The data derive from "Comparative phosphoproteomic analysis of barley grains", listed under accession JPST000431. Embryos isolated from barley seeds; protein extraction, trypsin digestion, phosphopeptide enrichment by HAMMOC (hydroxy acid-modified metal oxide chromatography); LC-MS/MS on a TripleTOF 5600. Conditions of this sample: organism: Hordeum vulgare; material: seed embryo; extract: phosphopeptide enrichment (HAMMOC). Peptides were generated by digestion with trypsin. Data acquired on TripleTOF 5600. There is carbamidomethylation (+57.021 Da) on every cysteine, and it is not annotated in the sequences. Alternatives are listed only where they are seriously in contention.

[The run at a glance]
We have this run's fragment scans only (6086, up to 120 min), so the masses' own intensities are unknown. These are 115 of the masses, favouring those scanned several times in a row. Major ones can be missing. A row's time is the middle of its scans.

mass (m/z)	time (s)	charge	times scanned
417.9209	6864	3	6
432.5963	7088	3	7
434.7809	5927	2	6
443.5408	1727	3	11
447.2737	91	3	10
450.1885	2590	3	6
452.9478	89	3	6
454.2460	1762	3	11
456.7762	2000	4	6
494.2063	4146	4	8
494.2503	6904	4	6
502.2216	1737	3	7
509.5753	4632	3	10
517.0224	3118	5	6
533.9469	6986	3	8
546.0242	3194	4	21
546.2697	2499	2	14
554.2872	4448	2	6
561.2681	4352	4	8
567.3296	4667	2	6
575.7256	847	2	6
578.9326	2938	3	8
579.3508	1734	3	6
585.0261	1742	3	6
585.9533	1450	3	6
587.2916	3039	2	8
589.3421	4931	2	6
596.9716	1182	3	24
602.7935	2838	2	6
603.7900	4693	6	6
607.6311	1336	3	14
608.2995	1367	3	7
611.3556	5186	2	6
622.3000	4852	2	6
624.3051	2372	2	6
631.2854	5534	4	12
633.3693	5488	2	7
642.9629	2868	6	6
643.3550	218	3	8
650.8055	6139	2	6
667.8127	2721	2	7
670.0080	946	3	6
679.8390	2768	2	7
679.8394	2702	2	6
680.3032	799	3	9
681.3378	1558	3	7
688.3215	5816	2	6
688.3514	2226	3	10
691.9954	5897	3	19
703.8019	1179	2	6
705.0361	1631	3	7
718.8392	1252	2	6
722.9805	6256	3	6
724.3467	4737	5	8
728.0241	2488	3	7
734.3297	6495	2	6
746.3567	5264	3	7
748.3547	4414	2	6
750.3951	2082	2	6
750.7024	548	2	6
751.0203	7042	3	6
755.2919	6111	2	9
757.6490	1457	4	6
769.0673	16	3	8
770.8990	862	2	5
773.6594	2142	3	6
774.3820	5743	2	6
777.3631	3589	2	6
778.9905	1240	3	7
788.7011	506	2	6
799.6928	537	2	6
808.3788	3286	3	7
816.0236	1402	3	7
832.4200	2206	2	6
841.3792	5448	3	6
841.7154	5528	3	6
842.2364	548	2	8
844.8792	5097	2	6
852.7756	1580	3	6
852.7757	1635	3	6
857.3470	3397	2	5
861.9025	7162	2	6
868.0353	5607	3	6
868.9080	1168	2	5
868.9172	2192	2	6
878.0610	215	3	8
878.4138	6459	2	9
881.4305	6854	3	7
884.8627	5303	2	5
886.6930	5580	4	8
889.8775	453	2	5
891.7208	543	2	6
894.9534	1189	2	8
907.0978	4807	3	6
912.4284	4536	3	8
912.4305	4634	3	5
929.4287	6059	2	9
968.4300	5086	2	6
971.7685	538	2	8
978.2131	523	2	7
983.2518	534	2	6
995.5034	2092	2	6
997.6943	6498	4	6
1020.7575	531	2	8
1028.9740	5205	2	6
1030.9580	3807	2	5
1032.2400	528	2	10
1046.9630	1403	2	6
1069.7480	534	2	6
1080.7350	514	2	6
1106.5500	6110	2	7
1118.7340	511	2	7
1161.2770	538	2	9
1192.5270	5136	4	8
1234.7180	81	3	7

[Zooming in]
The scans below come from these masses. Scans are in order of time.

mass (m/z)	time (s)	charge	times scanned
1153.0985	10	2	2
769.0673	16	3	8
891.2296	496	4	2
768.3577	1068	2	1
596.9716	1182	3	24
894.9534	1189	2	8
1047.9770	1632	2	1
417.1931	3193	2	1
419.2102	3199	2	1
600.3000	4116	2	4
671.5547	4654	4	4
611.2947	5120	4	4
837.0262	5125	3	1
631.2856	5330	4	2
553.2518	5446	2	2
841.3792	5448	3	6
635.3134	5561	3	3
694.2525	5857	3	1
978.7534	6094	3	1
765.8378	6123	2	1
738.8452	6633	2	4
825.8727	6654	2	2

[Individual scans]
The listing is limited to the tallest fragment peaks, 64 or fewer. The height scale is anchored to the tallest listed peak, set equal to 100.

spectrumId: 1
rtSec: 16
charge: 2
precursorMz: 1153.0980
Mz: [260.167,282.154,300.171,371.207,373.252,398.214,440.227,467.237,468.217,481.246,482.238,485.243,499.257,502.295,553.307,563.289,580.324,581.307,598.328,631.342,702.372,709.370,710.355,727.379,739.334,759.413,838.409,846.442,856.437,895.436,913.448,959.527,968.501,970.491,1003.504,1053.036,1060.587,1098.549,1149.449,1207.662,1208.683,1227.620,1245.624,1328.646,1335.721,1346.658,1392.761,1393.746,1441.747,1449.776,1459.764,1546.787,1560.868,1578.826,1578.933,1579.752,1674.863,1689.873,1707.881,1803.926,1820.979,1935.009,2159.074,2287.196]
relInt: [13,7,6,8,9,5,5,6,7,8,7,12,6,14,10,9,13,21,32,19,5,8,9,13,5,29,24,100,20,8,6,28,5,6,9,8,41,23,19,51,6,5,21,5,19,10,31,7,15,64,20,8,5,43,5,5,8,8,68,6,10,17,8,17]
Fragment assignments: 759.41 (y7), 846.44 (y8), 856.44 (b8), 895.44 (b9-H2O), 913.45 (b9), 959.53 (y9), 970.49 (b10), 1003.50 (y19²⁺), 1053.04 (y20²⁺), 1060.59 (y10), 1098.55 (b11), 1207.66 (y11), 1227.62 (b12-H2O), 1245.62 (b12), 1328.65 (b13-H2O), 1335.72 (y12), 1346.66 (b13), 1392.76 (y13), 1441.75 (b14-H2O), 1449.78 (y14), 1459.76 (b14), 1546.79 (b15), 1578.83 (y15), 1674.86 (b17), 1803.93 (y17-NH3), 1935.01 (y18), 2159.07 (b21)
First choice: VTVANIEEGGQFTISGAEEILK - 99%

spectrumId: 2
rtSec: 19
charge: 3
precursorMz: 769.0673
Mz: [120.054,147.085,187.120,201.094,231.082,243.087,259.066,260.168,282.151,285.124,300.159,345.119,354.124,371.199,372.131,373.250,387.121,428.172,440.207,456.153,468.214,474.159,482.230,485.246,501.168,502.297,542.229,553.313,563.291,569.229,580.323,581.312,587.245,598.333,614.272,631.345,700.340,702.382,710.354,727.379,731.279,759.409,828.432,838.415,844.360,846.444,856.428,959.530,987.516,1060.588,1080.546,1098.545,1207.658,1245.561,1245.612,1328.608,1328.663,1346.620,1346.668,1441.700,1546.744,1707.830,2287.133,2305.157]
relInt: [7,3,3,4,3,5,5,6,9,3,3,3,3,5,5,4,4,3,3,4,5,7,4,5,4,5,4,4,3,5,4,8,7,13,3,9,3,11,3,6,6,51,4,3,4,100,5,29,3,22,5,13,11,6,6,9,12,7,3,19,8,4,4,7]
The same neutral mass as scan 1, in a different charge state and at about the same time. Recurring here: that scan's b8, b11, b12, b13, y8, y9, y10 and y11.
Fragment assignments: 828.43 (y8-H2O), 838.42 (b8-H2O), 846.44 (y8), 856.43 (b8), 959.53 (y9), 1060.59 (y10), 1080.55 (b11-H2O), 1098.55 (b11), 1207.66 (y11), 1245.61 (b12), 1328.66 (b13-H2O), 1346.67 (b13), 1546.74 (b15), 1707.83 (y16)
First choice: VTVANIEEGGQFTISGAEEILK - 90%

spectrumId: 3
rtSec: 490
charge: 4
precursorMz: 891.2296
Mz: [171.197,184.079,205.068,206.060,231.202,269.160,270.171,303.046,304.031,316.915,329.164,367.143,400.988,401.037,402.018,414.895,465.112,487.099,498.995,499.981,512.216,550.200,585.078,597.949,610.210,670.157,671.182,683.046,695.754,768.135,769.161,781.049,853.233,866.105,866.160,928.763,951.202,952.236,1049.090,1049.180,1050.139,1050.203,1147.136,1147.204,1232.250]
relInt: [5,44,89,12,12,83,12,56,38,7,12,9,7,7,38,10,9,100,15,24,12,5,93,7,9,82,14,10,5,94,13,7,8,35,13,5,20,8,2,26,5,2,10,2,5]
Fragment assignments: no assignments
First choice: unidentified

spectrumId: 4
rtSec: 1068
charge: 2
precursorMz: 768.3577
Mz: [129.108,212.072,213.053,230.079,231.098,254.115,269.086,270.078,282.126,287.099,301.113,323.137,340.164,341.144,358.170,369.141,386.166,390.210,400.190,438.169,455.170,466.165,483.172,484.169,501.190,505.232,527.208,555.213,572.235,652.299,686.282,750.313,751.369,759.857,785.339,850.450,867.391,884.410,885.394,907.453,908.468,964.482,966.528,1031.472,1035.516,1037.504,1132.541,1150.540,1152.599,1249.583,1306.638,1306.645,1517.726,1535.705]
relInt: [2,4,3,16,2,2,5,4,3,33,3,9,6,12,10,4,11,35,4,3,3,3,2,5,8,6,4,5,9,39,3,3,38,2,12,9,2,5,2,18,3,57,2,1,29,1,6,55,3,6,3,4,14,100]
Fragment assignments: 213.05 (b2-NH3), 230.08 (b2), 269.09 (b3-H2O), 287.10 (b3), 301.11 (internal DAGG), 358.17 (a4), 369.14 (b4-NH3), 386.17 (b4), 390.21 (y4), 484.17 (b5-NH3), 501.19 (b5), 505.23 (y5), 555.21 (b6-NH3), 572.24 (b6), 652.30 (y6), 686.28 (b8), 751.37 (y7), 759.86 (prec-NH3²⁺), 785.34 (b9), 850.45 (y8), 867.39 (b10-NH3), 884.41 (b10), 907.45 (y9), 964.48 (y10), 1031.47 (b11), 1035.52 (y11), 1132.54 (y12-H2O), 1150.54 (y12), 1306.64 (y14), 1535.71 (prec)
First choice: DNGVDAGGVVFDSGAR - 99%

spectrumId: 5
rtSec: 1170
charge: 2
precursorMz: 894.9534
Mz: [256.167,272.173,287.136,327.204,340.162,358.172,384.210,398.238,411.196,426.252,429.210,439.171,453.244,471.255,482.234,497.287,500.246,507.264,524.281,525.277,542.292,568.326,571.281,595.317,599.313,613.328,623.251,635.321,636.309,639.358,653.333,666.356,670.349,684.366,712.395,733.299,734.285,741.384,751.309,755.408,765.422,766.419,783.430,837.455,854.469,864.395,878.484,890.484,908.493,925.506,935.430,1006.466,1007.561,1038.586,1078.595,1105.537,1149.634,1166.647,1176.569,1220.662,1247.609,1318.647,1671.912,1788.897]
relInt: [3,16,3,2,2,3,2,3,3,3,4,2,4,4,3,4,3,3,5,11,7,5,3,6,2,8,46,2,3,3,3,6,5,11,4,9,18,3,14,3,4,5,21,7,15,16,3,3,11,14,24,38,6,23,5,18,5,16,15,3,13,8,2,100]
Fragment assignments: 256.17 (b3), 272.17 (y2), 287.14 (internal ASQ), 358.17 (internal AASQ), 439.17 (y3), 453.24 (b5-H2O), 471.26 (b5), 524.28 (b6-H2O), 542.29 (b6), 595.32 (b7-H2O), 613.33 (b7), 623.25 (y5), 653.33 (y6-H3PO4), 666.36 (b8-H2O), 684.37 (b8), 733.30 (y6-H2O), 734.29 (y6-NH3), 751.31 (y6), 765.42 (b9-H2O), 783.43 (b9), 854.47 (b10), 864.40 (y7), 925.51 (b11), 935.43 (y8), 1006.47 (y9), 1007.56 (y10-H3PO4), 1038.59 (b12), 1078.60 (y11-H3PO4), 1105.54 (y10), 1166.65 (b13), 1176.57 (y11), 1220.66 (y13-H3PO4), 1247.61 (y12), 1318.65 (y13), 1788.90 (prec)
First choice: LAASQAAAVAAIQPSS[+79.9663]PR - 95%

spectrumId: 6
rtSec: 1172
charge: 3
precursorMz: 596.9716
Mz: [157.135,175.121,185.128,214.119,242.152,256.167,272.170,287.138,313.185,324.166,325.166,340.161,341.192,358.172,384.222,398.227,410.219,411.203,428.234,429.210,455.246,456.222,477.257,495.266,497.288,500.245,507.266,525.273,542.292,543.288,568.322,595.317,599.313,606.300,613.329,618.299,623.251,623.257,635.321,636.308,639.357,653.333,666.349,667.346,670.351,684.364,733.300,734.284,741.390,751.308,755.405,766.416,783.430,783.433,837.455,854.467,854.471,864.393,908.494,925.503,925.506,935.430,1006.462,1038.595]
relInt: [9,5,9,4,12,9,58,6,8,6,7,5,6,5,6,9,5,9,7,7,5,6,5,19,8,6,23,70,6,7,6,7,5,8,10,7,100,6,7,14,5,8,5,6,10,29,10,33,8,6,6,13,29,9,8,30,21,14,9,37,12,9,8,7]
The same neutral mass as scan 5, at another charge and at about the same time. Shared peaks include scan 5's b11, b12, y2, y5, y6, y7, y8 and y9.
Fragment assignments: 157.14 (a2), 175.12 (y1), 185.13 (b2), 214.12 (internal AAA), 256.17 (b3), 272.17 (y2), 313.19 (internal AIQ), 341.19 (y3-H3PO4), 358.17 (internal AASQ), 384.22 (internal AAIQ), 525.27 (b6-NH3), 542.29 (b6), 595.32 (b7-H2O), 613.33 (b7), 623.26 (y5), 653.33 (y6-H3PO4), 666.35 (b8-H2O), 667.35 (b8-NH3), 684.36 (b8), 733.30 (y6-H2O), 734.28 (y6-NH3), 751.31 (y6), 766.42 (b9-NH3), 783.43 (b9), 837.46 (b10-NH3), 854.47 (b10), 864.39 (y7), 908.49 (b11-NH3), 925.51 (b11), 935.43 (y8), 1006.46 (y9), 1038.60 (b12)
First choice: LAASQAAAVAAIQPSS[+79.9663]PR - 98%

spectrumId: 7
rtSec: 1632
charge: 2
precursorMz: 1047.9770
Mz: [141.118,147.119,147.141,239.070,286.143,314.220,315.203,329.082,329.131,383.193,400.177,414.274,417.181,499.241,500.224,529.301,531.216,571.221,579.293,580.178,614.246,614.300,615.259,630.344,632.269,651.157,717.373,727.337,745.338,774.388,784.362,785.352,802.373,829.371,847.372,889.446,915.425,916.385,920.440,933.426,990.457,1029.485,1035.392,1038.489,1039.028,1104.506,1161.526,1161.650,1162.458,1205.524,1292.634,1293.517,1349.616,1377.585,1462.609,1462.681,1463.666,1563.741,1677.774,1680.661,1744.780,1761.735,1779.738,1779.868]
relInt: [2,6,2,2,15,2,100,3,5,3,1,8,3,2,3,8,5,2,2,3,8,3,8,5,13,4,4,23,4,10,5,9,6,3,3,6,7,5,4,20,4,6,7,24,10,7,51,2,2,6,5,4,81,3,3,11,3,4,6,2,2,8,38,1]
Fragment assignments: 286.14 (b3), 315.20 (y3), 383.19 (internal DVPA), 414.27 (y4), 417.18 (b4), 529.30 (y5), 531.22 (b5), 630.34 (y6), 632.27 (b6), 717.37 (y7), 727.34 (b7-H2O), 774.39 (y8), 784.36 (b8-H2O), 785.35 (b8-NH3), 802.37 (b8), 916.39 (b9-NH3), 933.43 (b9), 990.46 (b10), 1029.49 (y11-H2O), 1038.49 (prec-H2O²⁺), 1104.51 (y12), 1161.53 (y13), 1205.52 (b13), 1349.62 (y15), 1377.59 (b15), 1462.68 (y16), 1563.74 (y17), 1677.77 (y18), 1680.66 (b18), 1761.74 (b19-H2O), 1779.74 (b19)
First choice: DAVMNTIGMGGGTN[+0.9840]GSTDVPAK as its M+1 isotope - 90%

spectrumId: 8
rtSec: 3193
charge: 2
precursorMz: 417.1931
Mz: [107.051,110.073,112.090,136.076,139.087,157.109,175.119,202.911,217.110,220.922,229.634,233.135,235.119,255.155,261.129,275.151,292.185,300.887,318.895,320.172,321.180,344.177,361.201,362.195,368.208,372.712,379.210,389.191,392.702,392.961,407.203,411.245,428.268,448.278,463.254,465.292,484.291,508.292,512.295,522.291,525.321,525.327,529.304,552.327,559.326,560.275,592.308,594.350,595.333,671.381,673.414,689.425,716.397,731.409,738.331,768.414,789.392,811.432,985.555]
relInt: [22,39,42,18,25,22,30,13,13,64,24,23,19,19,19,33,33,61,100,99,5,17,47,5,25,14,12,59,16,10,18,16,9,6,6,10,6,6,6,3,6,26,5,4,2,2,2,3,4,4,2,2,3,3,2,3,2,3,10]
Fragment assignments: no assignments
First choice: no peptide assigned

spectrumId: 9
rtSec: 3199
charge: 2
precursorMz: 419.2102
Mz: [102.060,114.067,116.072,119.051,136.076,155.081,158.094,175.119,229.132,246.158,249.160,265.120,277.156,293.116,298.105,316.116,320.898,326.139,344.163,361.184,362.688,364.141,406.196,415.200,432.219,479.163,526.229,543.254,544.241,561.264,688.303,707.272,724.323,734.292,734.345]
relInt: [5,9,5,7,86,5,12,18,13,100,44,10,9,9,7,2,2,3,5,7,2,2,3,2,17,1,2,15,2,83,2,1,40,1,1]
Fragment assignments: 136.08 (Y immonium), 158.09 (y1-NH3), 175.12 (y1), 229.13 (y2-NH3), 246.16 (y2), 249.16 (a2), 265.12 (internal YE-CO), 277.16 (b2), 293.12 (internal YE), 298.11 (internal EAD-H2O), 316.12 (internal EAD), 344.16 (y3-NH3), 361.18 (y3), 406.20 (b3), 415.20 (y4-NH3), 432.22 (y4), 543.25 (y5-H2O), 544.24 (y5-NH3), 561.26 (y5), 724.32 (y6)
First choice: LYEADAR - 99%

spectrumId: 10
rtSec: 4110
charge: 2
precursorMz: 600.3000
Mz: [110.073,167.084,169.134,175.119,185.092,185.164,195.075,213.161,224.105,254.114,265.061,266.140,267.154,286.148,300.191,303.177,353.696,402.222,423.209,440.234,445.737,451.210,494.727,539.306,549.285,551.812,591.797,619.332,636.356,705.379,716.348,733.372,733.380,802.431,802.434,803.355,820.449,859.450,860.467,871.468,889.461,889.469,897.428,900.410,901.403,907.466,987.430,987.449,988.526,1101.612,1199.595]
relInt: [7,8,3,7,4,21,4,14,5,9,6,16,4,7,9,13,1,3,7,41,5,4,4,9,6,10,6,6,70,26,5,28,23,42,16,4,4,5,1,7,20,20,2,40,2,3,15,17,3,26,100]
Fragment assignments: 110.07 (H immonium), 167.08 (internal SP-H2O), 175.12 (y1), 185.09 (internal SP), 185.16 (a2), 213.16 (b2), 265.06 (internal PS[+79.9663]), 286.15 (y2-NH3), 300.19 (b3), 303.18 (y2), 423.21 (y3-NH3), 440.23 (y3), 539.31 (y4), 591.80 (prec-NH3²⁺), 619.33 (y5-NH3), 636.36 (y5), 705.38 (y6-H3PO4), 802.43 (y7-H3PO4), 803.36 (y6), 889.46 (y8-H3PO4), 897.43 (b8), 900.41 (y7), 987.45 (y8), 988.53 (y9-H3PO4), 1199.60 (prec)
First choice: LVSPS[+79.9663]PVHQR - 99%

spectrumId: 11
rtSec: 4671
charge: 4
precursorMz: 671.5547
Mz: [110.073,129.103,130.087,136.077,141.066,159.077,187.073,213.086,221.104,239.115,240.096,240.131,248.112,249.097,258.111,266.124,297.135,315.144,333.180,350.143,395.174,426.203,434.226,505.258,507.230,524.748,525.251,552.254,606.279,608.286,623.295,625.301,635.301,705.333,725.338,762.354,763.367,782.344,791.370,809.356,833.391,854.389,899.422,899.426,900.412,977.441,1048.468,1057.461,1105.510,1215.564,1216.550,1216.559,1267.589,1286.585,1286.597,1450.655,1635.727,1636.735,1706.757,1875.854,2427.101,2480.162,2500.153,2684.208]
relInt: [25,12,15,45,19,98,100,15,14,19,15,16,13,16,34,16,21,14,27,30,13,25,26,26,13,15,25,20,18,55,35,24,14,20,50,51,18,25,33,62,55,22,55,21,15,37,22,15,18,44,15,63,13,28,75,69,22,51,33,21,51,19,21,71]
Fragment assignments: 110.07 (H immonium), 129.10 (y1-H2O), 130.09 (y1-NH3), 136.08 (Y immonium), 159.08 (a2), 187.07 (b2), 221.10 (internal HT-H2O), 239.12 (internal HT), 240.10 (b3-H2O), 258.11 (b3), 266.12 (internal QH), 333.18 (y3), 426.20 (internal PAAGE), 434.23 (y4), 505.26 (y5), 524.75 (b11²⁺), 608.29 (y13²⁺), 635.30 (y14-NH3²⁺), 705.33 (y7), 725.34 (y15²⁺), 762.35 (y8), 809.36 (b8), 899.42 (y9), 977.44 (b10), 1048.47 (b11), 1105.51 (b12), 1215.56 (y13), 1216.55 (b13-H2O), 1216.56 (y13 13C), 1286.60 (y14), 1450.66 (b15-H2O), 1635.73 (y17), 1706.76 (y18)
First choice: DAAGQQHTPAAGEYAGTGTHGAEATGEK - 99%

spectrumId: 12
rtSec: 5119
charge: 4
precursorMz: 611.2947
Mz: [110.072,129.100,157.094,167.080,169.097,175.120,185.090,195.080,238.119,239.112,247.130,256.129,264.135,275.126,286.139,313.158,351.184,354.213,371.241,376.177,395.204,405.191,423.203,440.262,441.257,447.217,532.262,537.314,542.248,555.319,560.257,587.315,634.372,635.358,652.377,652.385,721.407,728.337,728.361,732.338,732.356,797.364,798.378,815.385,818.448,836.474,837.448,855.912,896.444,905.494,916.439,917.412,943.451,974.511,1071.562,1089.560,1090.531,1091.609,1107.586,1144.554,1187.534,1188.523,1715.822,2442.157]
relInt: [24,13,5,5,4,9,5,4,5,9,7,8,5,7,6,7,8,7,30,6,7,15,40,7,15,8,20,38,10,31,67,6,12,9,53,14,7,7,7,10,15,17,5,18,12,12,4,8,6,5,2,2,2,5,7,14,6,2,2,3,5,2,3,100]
Fragment assignments: 110.07 (H immonium), 167.08 (b2-H2O), 169.10 (internal PA), 175.12 (y1), 185.09 (b2), 238.12 (internal PAS-H2O), 239.11 (internal TH), 247.13 (internal HH-CO), 256.13 (internal PAS), 275.13 (internal HH), 286.14 (b3), 354.21 (y3-NH3), 371.24 (y3), 395.20 (a4), 405.19 (b4-H2O), 423.20 (b4), 440.26 (y4-H2O), 532.26 (a5), 537.31 (y5-H2O), 542.25 (b5-H2O), 555.32 (y5), 560.26 (b5), 634.37 (y6-H2O), 635.36 (y6-NH3), 652.38 (y6), 721.41 (y7-H3PO4), 728.34 (b7), 797.36 (b8-H2O), 815.39 (b8), 818.45 (y8-H3PO4), 905.49 (y9-H3PO4), 916.44 (y8), 1089.56 (y11-H3PO4), 1187.53 (y11), 2442.16 (prec)
First choice: [+42.0106]-AATHHPASPTGGKPSSPS[+79.9663]PPSPVR - 80%; alternatively [+42.0106]-AATHHPASPTGGKPSSPSPPS[+79.9663]PVR - 10%; alternatively [+42.0106]-AATHHPASPTGGKPSS[+79.9663]PSPPSPVR - 5%
Localization is not certain.

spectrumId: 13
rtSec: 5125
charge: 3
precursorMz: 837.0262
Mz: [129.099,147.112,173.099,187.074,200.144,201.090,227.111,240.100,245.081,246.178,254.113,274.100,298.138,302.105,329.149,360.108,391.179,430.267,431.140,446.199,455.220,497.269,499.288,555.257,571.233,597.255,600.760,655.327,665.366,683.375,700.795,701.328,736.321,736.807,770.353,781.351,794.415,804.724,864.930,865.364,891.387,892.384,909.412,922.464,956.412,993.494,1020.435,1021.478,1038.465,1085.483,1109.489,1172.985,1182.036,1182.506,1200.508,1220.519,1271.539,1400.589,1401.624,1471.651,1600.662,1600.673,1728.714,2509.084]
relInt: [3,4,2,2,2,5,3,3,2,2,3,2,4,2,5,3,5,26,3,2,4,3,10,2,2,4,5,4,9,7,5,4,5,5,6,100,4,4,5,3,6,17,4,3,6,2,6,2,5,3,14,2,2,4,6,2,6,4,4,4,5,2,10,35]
Fragment assignments: 147.11 (y1), 246.18 (y2), 298.14 (internal APE), 391.18 (y7²⁺), 430.27 (y4), 431.14 (internal DADE), 446.20 (y8-H2O²⁺), 497.27 (b5), 499.29 (y5-H3PO4), 555.26 (y10²⁺), 571.23 (internal PEASAD), 597.26 (y5), 600.76 (b12²⁺), 683.38 (y7-H3PO4), 700.80 (b14²⁺), 736.32 (b15²⁺), 770.35 (b8), 781.35 (y7), 891.39 (y8-H2O), 892.38 (y8-NH3), 909.41 (y8), 1020.44 (y9-H2O), 1038.47 (y9), 1085.48 (b11), 1109.49 (y10), 1172.99 (b23-H2O²⁺), 1182.51 (b12-H2O), 1200.51 (b12), 1220.52 (y11-H2O), 1271.54 (b13), 1400.59 (b14), 1600.66 (b16), 1728.71 (b17)
First choice: KAPEASADADEDAEAEQPSS[+79.9663]PSVK - 98%

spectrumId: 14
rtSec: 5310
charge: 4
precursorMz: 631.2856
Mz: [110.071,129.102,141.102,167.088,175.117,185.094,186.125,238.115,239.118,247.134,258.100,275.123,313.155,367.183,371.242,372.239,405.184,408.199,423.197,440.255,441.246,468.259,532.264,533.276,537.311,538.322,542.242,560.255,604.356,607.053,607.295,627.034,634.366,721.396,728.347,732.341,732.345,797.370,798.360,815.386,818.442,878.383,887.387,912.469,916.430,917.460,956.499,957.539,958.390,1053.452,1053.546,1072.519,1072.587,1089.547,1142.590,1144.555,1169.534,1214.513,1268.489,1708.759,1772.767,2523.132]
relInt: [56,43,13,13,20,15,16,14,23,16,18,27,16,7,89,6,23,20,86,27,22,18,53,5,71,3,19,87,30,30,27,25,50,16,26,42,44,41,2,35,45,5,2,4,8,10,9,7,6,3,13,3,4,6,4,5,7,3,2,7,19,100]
Fragment assignments: 110.07 (H immonium), 175.12 (y1), 185.09 (b2), 186.13 (y3²⁺), 275.12 (internal HH), 371.24 (y3), 405.18 (b4-H2O), 408.20 (b8²⁺), 423.20 (b4), 440.26 (y4-H3PO4), 441.25 (internal PTGGK), 532.26 (a5), 537.31 (y5-H3PO4), 542.24 (b5-H2O), 560.26 (b5), 627.03 (prec-NH3⁴⁺), 634.37 (y6-H3PO4), 721.40 (y7-H3PO4), 728.35 (b7), 732.35 (y6), 797.37 (b8-H2O), 815.39 (b8), 818.44 (y8-H3PO4), 887.39 (b18-NH3²⁺), 916.43 (y8), 1169.53 (y22²⁺), 1772.77 (b18-H2O)
First choice: [+42.0106]-AATHHPASPTGGKPSS[+79.9663]PSPPS[+79.9663]PVR - 65%; alternatively [+42.0106]-AATHHPASPTGGKPS[+79.9663]SPSPPS[+79.9663]PVR - 25%; alternatively [+42.0106]-AATHHPASPT[+79.9663]GGKPSSPSPPS[+79.9663]PVR - 5%
Localization is not certain.

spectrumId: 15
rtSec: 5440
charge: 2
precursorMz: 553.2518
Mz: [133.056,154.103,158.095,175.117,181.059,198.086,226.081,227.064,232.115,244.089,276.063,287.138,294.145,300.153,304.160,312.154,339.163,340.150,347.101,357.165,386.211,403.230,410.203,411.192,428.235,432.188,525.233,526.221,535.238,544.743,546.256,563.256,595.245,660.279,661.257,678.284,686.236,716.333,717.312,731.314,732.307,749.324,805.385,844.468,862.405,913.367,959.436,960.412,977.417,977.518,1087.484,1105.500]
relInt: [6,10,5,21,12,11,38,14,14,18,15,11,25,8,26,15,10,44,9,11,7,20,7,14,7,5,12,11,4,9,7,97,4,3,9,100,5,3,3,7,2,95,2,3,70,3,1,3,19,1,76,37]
Fragment assignments: 158.10 (y1-NH3), 175.12 (y1), 226.08 (b2-H2O), 227.06 (b2-NH3), 244.09 (b2), 276.06 (internal DC), 287.14 (y2-NH3), 300.15 (internal DLA), 304.16 (y2), 339.16 (b3-H2O), 340.15 (b3-NH3), 347.10 (internal ADC), 386.21 (y3-NH3), 403.23 (y3), 410.20 (b4-H2O), 411.19 (b4-NH3), 525.23 (b5-H2O), 526.22 (b5-NH3), 544.74 (prec-NH3²⁺), 563.26 (y4), 660.28 (y5-H2O), 661.26 (y5-NH3), 678.28 (y5), 686.24 (b6-NH3), 731.31 (y6-H2O), 732.31 (y6-NH3), 749.32 (y6), 862.41 (y7), 913.37 (b8-H2O), 959.44 (y8-H2O), 960.41 (y8-NH3), 977.42 (y8)
First choice: QDLADCVER - 99%

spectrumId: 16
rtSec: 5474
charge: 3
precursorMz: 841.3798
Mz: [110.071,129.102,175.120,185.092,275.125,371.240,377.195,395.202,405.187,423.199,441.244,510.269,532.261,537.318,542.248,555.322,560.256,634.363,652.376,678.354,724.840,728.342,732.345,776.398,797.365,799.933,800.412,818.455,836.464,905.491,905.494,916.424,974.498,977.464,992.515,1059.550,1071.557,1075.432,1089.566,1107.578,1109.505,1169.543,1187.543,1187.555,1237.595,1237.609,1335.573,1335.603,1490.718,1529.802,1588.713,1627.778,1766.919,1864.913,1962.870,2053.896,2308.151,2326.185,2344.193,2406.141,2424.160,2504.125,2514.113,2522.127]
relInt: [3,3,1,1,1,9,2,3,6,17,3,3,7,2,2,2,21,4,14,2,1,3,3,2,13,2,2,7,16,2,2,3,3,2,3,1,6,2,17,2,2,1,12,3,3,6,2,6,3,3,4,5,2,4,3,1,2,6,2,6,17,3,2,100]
Fragment assignments: 110.07 (H immonium), 175.12 (y1), 185.09 (b2), 275.13 (internal HH), 371.24 (y3), 395.20 (a4), 405.19 (b4-H2O), 423.20 (b4), 441.24 (y4-NH3), 532.26 (a5), 537.32 (y5-H2O), 542.25 (b5-H2O), 555.32 (y5), 560.26 (b5), 634.36 (y6-H2O), 652.38 (y6), 728.34 (b7), 797.37 (b8-H3PO4), 818.46 (y8-H2O), 836.46 (y8), 905.49 (y9-H3PO4), 992.52 (y10-H3PO4), 1075.43 (b10-H2O), 1089.57 (y11-H3PO4), 1109.51 (b12-H3PO4), 1187.54 (y11), 1237.61 (b13-H3PO4), 1335.57 (b13), 1529.80 (y16-H3PO4), 1588.71 (b16-H3PO4), 1627.78 (y16), 1864.91 (y19-H3PO4), 1962.87 (y19), 2053.90 (b21-H3PO4), 2522.13 (prec)
First choice: [+42.0106]-AATHHPAS[+79.9663]PTGGKPSS[+79.9663]PSPPSPVR - 60%; alternatively [+42.0106]-AATHHPAS[+79.9663]PTGGKPSSPS[+79.9663]PPSPVR - 35%
Localization is not certain.

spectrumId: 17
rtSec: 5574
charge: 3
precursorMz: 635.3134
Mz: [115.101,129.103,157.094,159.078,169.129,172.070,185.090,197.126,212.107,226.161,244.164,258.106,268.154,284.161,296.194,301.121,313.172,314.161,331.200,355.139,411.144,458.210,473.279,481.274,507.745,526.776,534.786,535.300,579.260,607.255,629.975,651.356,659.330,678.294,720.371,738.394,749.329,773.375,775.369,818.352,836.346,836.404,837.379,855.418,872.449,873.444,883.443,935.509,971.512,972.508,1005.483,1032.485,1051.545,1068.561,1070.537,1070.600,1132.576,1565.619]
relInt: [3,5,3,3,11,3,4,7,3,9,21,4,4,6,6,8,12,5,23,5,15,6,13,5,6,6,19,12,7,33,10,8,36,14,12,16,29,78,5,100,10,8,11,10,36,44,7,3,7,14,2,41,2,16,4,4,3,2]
Fragment assignments: 129.10 (y1-H2O), 172.07 (internal NG), 185.09 (internal SP), 197.13 (internal PV), 244.16 (y2), 258.11 (internal GEA), 284.16 (internal SPV), 296.19 (internal PVV), 331.20 (y3), 411.14 (b3), 458.21 (b9-H2O²⁺), 507.75 (b10-H2O²⁺), 534.79 (y11²⁺), 579.26 (a5), 607.26 (b5), 651.36 (b7-H3PO4), 659.33 (y7), 678.29 (b6), 738.39 (b8-H3PO4), 749.33 (b7), 773.38 (y8), 818.35 (b8-H2O), 855.42 (y9-NH3), 872.45 (y9), 971.51 (y10), 1032.49 (b10), 1051.55 (y11-NH3), 1068.56 (y11)
First choice: SRS[+79.9663]PVAASPVVNGEAASPK - 80%; alternatively S[+79.9663]RSPVAASPVVNGEAASPK - 20%
Localization is not certain.

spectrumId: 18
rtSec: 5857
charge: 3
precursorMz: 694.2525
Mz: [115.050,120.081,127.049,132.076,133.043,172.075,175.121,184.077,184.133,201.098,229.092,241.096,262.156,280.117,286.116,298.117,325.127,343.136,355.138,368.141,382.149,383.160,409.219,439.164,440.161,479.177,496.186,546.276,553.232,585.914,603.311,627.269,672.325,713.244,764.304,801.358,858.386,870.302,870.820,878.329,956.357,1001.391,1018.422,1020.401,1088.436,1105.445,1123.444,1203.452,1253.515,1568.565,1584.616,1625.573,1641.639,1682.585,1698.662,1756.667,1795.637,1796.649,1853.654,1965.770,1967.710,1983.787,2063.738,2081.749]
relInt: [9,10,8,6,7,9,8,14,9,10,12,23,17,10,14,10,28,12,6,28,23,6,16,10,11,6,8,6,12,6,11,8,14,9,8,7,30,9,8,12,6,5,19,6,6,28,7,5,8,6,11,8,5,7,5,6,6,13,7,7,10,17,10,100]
Fragment assignments: 115.05 (b2), 120.08 (F immonium), 133.04 (C(cam) immonium), 172.08 (b3), 175.12 (y1), 201.10 (a4), 229.09 (b4), 262.16 (y2), 286.12 (b5), 325.13 (b6-H2O), 343.14 (b6), 382.15 (b7-H2O), 409.22 (y3), 439.16 (b8-H2O), 496.19 (b9-H2O), 546.28 (y4), 553.23 (y10-H3PO4²⁺), 603.31 (y5), 672.33 (y6-H3PO4), 713.24 (b11-H2O), 801.36 (y7-H3PO4), 858.39 (y8-H3PO4), 878.33 (b12), 956.36 (y8), 1018.42 (y9-H3PO4), 1105.45 (y10-H3PO4), 1795.64 (y17), 1796.65 (y17 13C)
First choice: GGGGGGGGGGCFSCGES[+79.9663]GHFSR - 99%

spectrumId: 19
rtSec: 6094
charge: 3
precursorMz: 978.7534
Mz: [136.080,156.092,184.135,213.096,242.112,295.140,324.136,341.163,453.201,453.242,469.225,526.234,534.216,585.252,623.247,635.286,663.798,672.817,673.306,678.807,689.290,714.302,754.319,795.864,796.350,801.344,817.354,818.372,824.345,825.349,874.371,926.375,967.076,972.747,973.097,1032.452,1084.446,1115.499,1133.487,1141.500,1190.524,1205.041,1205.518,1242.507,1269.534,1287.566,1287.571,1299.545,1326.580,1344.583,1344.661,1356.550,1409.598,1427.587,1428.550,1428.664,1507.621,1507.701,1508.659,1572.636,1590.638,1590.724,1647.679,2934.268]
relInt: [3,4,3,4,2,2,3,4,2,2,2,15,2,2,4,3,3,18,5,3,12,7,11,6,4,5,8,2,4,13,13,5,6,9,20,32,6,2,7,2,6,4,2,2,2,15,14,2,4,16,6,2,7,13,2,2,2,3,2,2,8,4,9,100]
Fragment assignments: 213.10 (y2), 324.14 (y3-NH3), 341.16 (y3), 526.23 (y5), 534.22 (b10-NH3²⁺), 623.25 (b5), 635.29 (y14-H2O²⁺), 663.80 (y15-H2O²⁺), 689.29 (y6), 714.30 (b15²⁺), 754.32 (y16²⁺), 817.35 (y8), 818.37 (y18²⁺), 824.35 (b17²⁺), 874.37 (y9), 926.38 (b8), 972.75 (prec-H2O³⁺), 1032.45 (y11), 1084.45 (b10), 1115.50 (y12-H2O), 1133.49 (y12), 1190.52 (y13), 1242.51 (b12), 1269.53 (y14-H2O), 1287.57 (y14), 1299.55 (b13), 1326.58 (y15-H2O), 1344.58 (y15), 1356.55 (b14), 1409.60 (b15-H2O), 1427.59 (b15), 1507.62 (y16), 1572.64 (b16-H2O), 1590.64 (b16), 1647.68 (b17)
First choice: DNQQHMATGTGTGGAYGPGTGTGGAYGQQGH - 99%

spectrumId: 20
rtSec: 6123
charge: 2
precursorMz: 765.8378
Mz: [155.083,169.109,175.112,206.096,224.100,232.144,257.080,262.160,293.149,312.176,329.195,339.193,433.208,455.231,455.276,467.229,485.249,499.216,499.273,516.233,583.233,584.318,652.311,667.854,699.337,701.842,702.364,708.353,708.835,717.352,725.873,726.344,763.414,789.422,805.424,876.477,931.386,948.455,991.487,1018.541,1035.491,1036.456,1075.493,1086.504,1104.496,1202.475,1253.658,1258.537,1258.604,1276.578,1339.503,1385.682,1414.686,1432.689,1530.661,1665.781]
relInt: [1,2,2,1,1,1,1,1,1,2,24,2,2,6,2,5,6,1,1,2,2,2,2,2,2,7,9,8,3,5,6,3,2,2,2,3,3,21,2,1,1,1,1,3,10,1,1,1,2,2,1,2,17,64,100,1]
Fragment assignments: 232.14 (y2), 329.20 (y3), 485.25 (y5-H3PO4), 499.22 (b6-NH3), 583.23 (y5), 948.46 (b10), 1035.49 (b11), 1104.50 (b12-H3PO4), 1202.48 (b12), 1258.60 (b14-H3PO4), 1276.58 (y14-H3PO4)
First choice: RGGGSTLGFDSS[+79.9663]PGR - 90%

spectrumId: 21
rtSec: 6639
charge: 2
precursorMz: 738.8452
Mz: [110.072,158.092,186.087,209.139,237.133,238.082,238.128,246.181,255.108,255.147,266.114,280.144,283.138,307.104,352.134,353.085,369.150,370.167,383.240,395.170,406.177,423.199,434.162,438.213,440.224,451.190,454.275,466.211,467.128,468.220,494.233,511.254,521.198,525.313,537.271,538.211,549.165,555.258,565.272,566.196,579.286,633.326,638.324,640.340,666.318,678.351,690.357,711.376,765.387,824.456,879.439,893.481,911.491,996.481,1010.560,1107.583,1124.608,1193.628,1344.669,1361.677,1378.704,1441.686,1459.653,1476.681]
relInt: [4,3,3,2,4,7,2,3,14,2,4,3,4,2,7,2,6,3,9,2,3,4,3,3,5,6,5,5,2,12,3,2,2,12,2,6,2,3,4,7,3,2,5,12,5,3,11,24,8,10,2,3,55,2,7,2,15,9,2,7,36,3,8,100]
Fragment assignments: 110.07 (H immonium), 158.09 (a2), 186.09 (b2), 209.14 (internal HV-CO), 237.13 (internal HV), 246.18 (y2), 255.11 (b3-H3PO4), 353.09 (b3), 369.15 (b4-H3PO4), 383.24 (y3), 454.28 (y4), 467.13 (b4), 468.22 (b5-H3PO4), 525.31 (y5), 549.17 (b5-NH3), 566.20 (b5), 640.34 (y6), 711.38 (y7), 824.46 (y8), 893.48 (y9-H2O), 911.49 (y9), 996.48 (b11-H3PO4), 1010.56 (y10), 1107.58 (y11-NH3), 1124.61 (y11), 1193.63 (y12-H3PO4), 1476.68 (prec)
First choice: NAS[+79.9663]NVSLADAAHVK - 99%

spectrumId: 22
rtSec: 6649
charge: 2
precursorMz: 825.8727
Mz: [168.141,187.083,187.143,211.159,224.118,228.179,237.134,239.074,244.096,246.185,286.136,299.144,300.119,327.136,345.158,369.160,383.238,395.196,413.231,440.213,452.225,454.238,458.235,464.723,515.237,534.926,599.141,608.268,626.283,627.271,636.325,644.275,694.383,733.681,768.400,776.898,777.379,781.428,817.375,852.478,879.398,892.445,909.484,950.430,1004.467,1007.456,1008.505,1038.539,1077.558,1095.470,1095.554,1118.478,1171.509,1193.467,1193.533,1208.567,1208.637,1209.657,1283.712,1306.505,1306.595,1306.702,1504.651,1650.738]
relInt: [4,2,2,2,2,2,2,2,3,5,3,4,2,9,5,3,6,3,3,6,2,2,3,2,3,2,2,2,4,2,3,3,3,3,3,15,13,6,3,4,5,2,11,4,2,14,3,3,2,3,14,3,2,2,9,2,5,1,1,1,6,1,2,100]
Fragment assignments: 237.13 (internal HV), 244.10 (b3), 246.19 (y2), 327.14 (b4-H2O), 383.24 (y3), 440.21 (b5-H2O), 515.24 (b6), 626.28 (b7-H2O), 694.38 (y6-H3PO4), 776.90 (prec-H3PO4²⁺), 781.43 (y7-H3PO4), 817.38 (prec-NH3²⁺), 879.40 (y7), 909.48 (y9-H3PO4), 950.43 (y8), 1007.46 (y9), 1038.54 (y10-H3PO4), 1095.55 (y11-H3PO4), 1118.48 (y10-H2O), 1193.53 (y11), 1208.64 (y12-H3PO4), 1306.60 (y12), 1504.65 (b15), 1650.74 (prec)
First choice: GDATLGEGASES[+79.9663]LHVK - 70%; alternatively GDATLGEGAS[+79.9663]ESLHVK - 25%
Localization is not certain.

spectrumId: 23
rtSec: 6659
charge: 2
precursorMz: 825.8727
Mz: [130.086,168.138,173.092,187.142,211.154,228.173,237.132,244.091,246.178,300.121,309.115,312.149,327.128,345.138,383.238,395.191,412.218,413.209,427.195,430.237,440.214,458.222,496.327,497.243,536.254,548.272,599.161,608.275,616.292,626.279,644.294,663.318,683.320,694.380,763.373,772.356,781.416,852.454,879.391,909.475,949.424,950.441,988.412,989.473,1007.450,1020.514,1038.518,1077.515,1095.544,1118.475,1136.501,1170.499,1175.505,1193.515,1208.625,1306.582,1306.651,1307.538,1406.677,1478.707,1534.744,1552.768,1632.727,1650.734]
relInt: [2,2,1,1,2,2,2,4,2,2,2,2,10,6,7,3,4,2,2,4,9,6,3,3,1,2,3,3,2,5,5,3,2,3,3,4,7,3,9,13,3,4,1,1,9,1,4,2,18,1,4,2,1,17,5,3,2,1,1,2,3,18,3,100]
Fragment assignments: 130.09 (y1-NH3), 173.09 (internal AT), 237.13 (internal HV), 244.09 (b3), 246.18 (y2), 327.13 (b4-H2O), 345.14 (b4), 383.24 (y3), 440.21 (b5-H2O), 458.22 (b5), 496.33 (y4), 497.24 (b6-H2O), 548.27 (y11-H3PO4²⁺), 616.29 (a7), 626.28 (b7-H2O), 644.29 (b7), 663.32 (y5), 694.38 (y6-H3PO4), 772.36 (b9), 781.42 (y7-H3PO4), 852.45 (y8-H3PO4), 879.39 (y7), 909.48 (y9-H3PO4), 950.44 (y8), 988.41 (b11), 1007.45 (y9), 1038.52 (y10-H3PO4), 1095.54 (y11-H3PO4), 1118.48 (y10-H2O), 1136.50 (y10), 1170.50 (b13-H3PO4), 1175.51 (y11-H2O), 1193.52 (y11), 1208.63 (y12-H3PO4), 1306.58 (y12), 1406.68 (b15-H3PO4), 1478.71 (y14), 1650.73 (prec)
First choice: GDATLGEGASES[+79.9663]LHVK - 98%

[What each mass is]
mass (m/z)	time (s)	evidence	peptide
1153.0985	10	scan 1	VTVANIEEGGQFTISGAEEILK
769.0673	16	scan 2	VTVANIEEGGQFTISGAEEILK
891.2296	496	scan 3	unknown
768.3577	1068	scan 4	DNGVDAGGVVFDSGAR
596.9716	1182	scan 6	LAASQAAAVAAIQPSS[+79.9663]PR
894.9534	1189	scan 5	LAASQAAAVAAIQPSS[+79.9663]PR
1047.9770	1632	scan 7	DAVMNTIGMGGGTN[+0.9840]GSTDVPAK as its M+1 isotope
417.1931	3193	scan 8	unknown
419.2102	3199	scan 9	LYEADAR
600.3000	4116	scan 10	LVSPS[+79.9663]PVHQR
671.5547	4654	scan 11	DAAGQQHTPAAGEYAGTGTHGAEATGEK
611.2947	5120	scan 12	[+42.0106]-AATHHPASPTGGKPSSPS[+79.9663]PPSPVR (site uncertain)
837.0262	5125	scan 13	KAPEASADADEDAEAEQPSS[+79.9663]PSVK
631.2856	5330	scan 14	[+42.0106]-AATHHPASPTGGKPSS[+79.9663]PSPPS[+79.9663]PVR (site uncertain)
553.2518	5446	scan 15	QDLADCVER
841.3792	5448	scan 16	[+42.0106]-AATHHPAS[+79.9663]PTGGKPSS[+79.9663]PSPPSPVR (site uncertain)
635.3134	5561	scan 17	SRS[+79.9663]PVAASPVVNGEAASPK (site uncertain)
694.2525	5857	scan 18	GGGGGGGGGGCFSCGES[+79.9663]GHFSR
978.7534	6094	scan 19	DNQQHMATGTGTGGAYGPGTGTGGAYGQQGH
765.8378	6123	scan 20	RGGGSTLGFDSS[+79.9663]PGR
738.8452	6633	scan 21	NAS[+79.9663]NVSLADAAHVK
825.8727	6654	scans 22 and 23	GDATLGEGASES[+79.9663]LHVK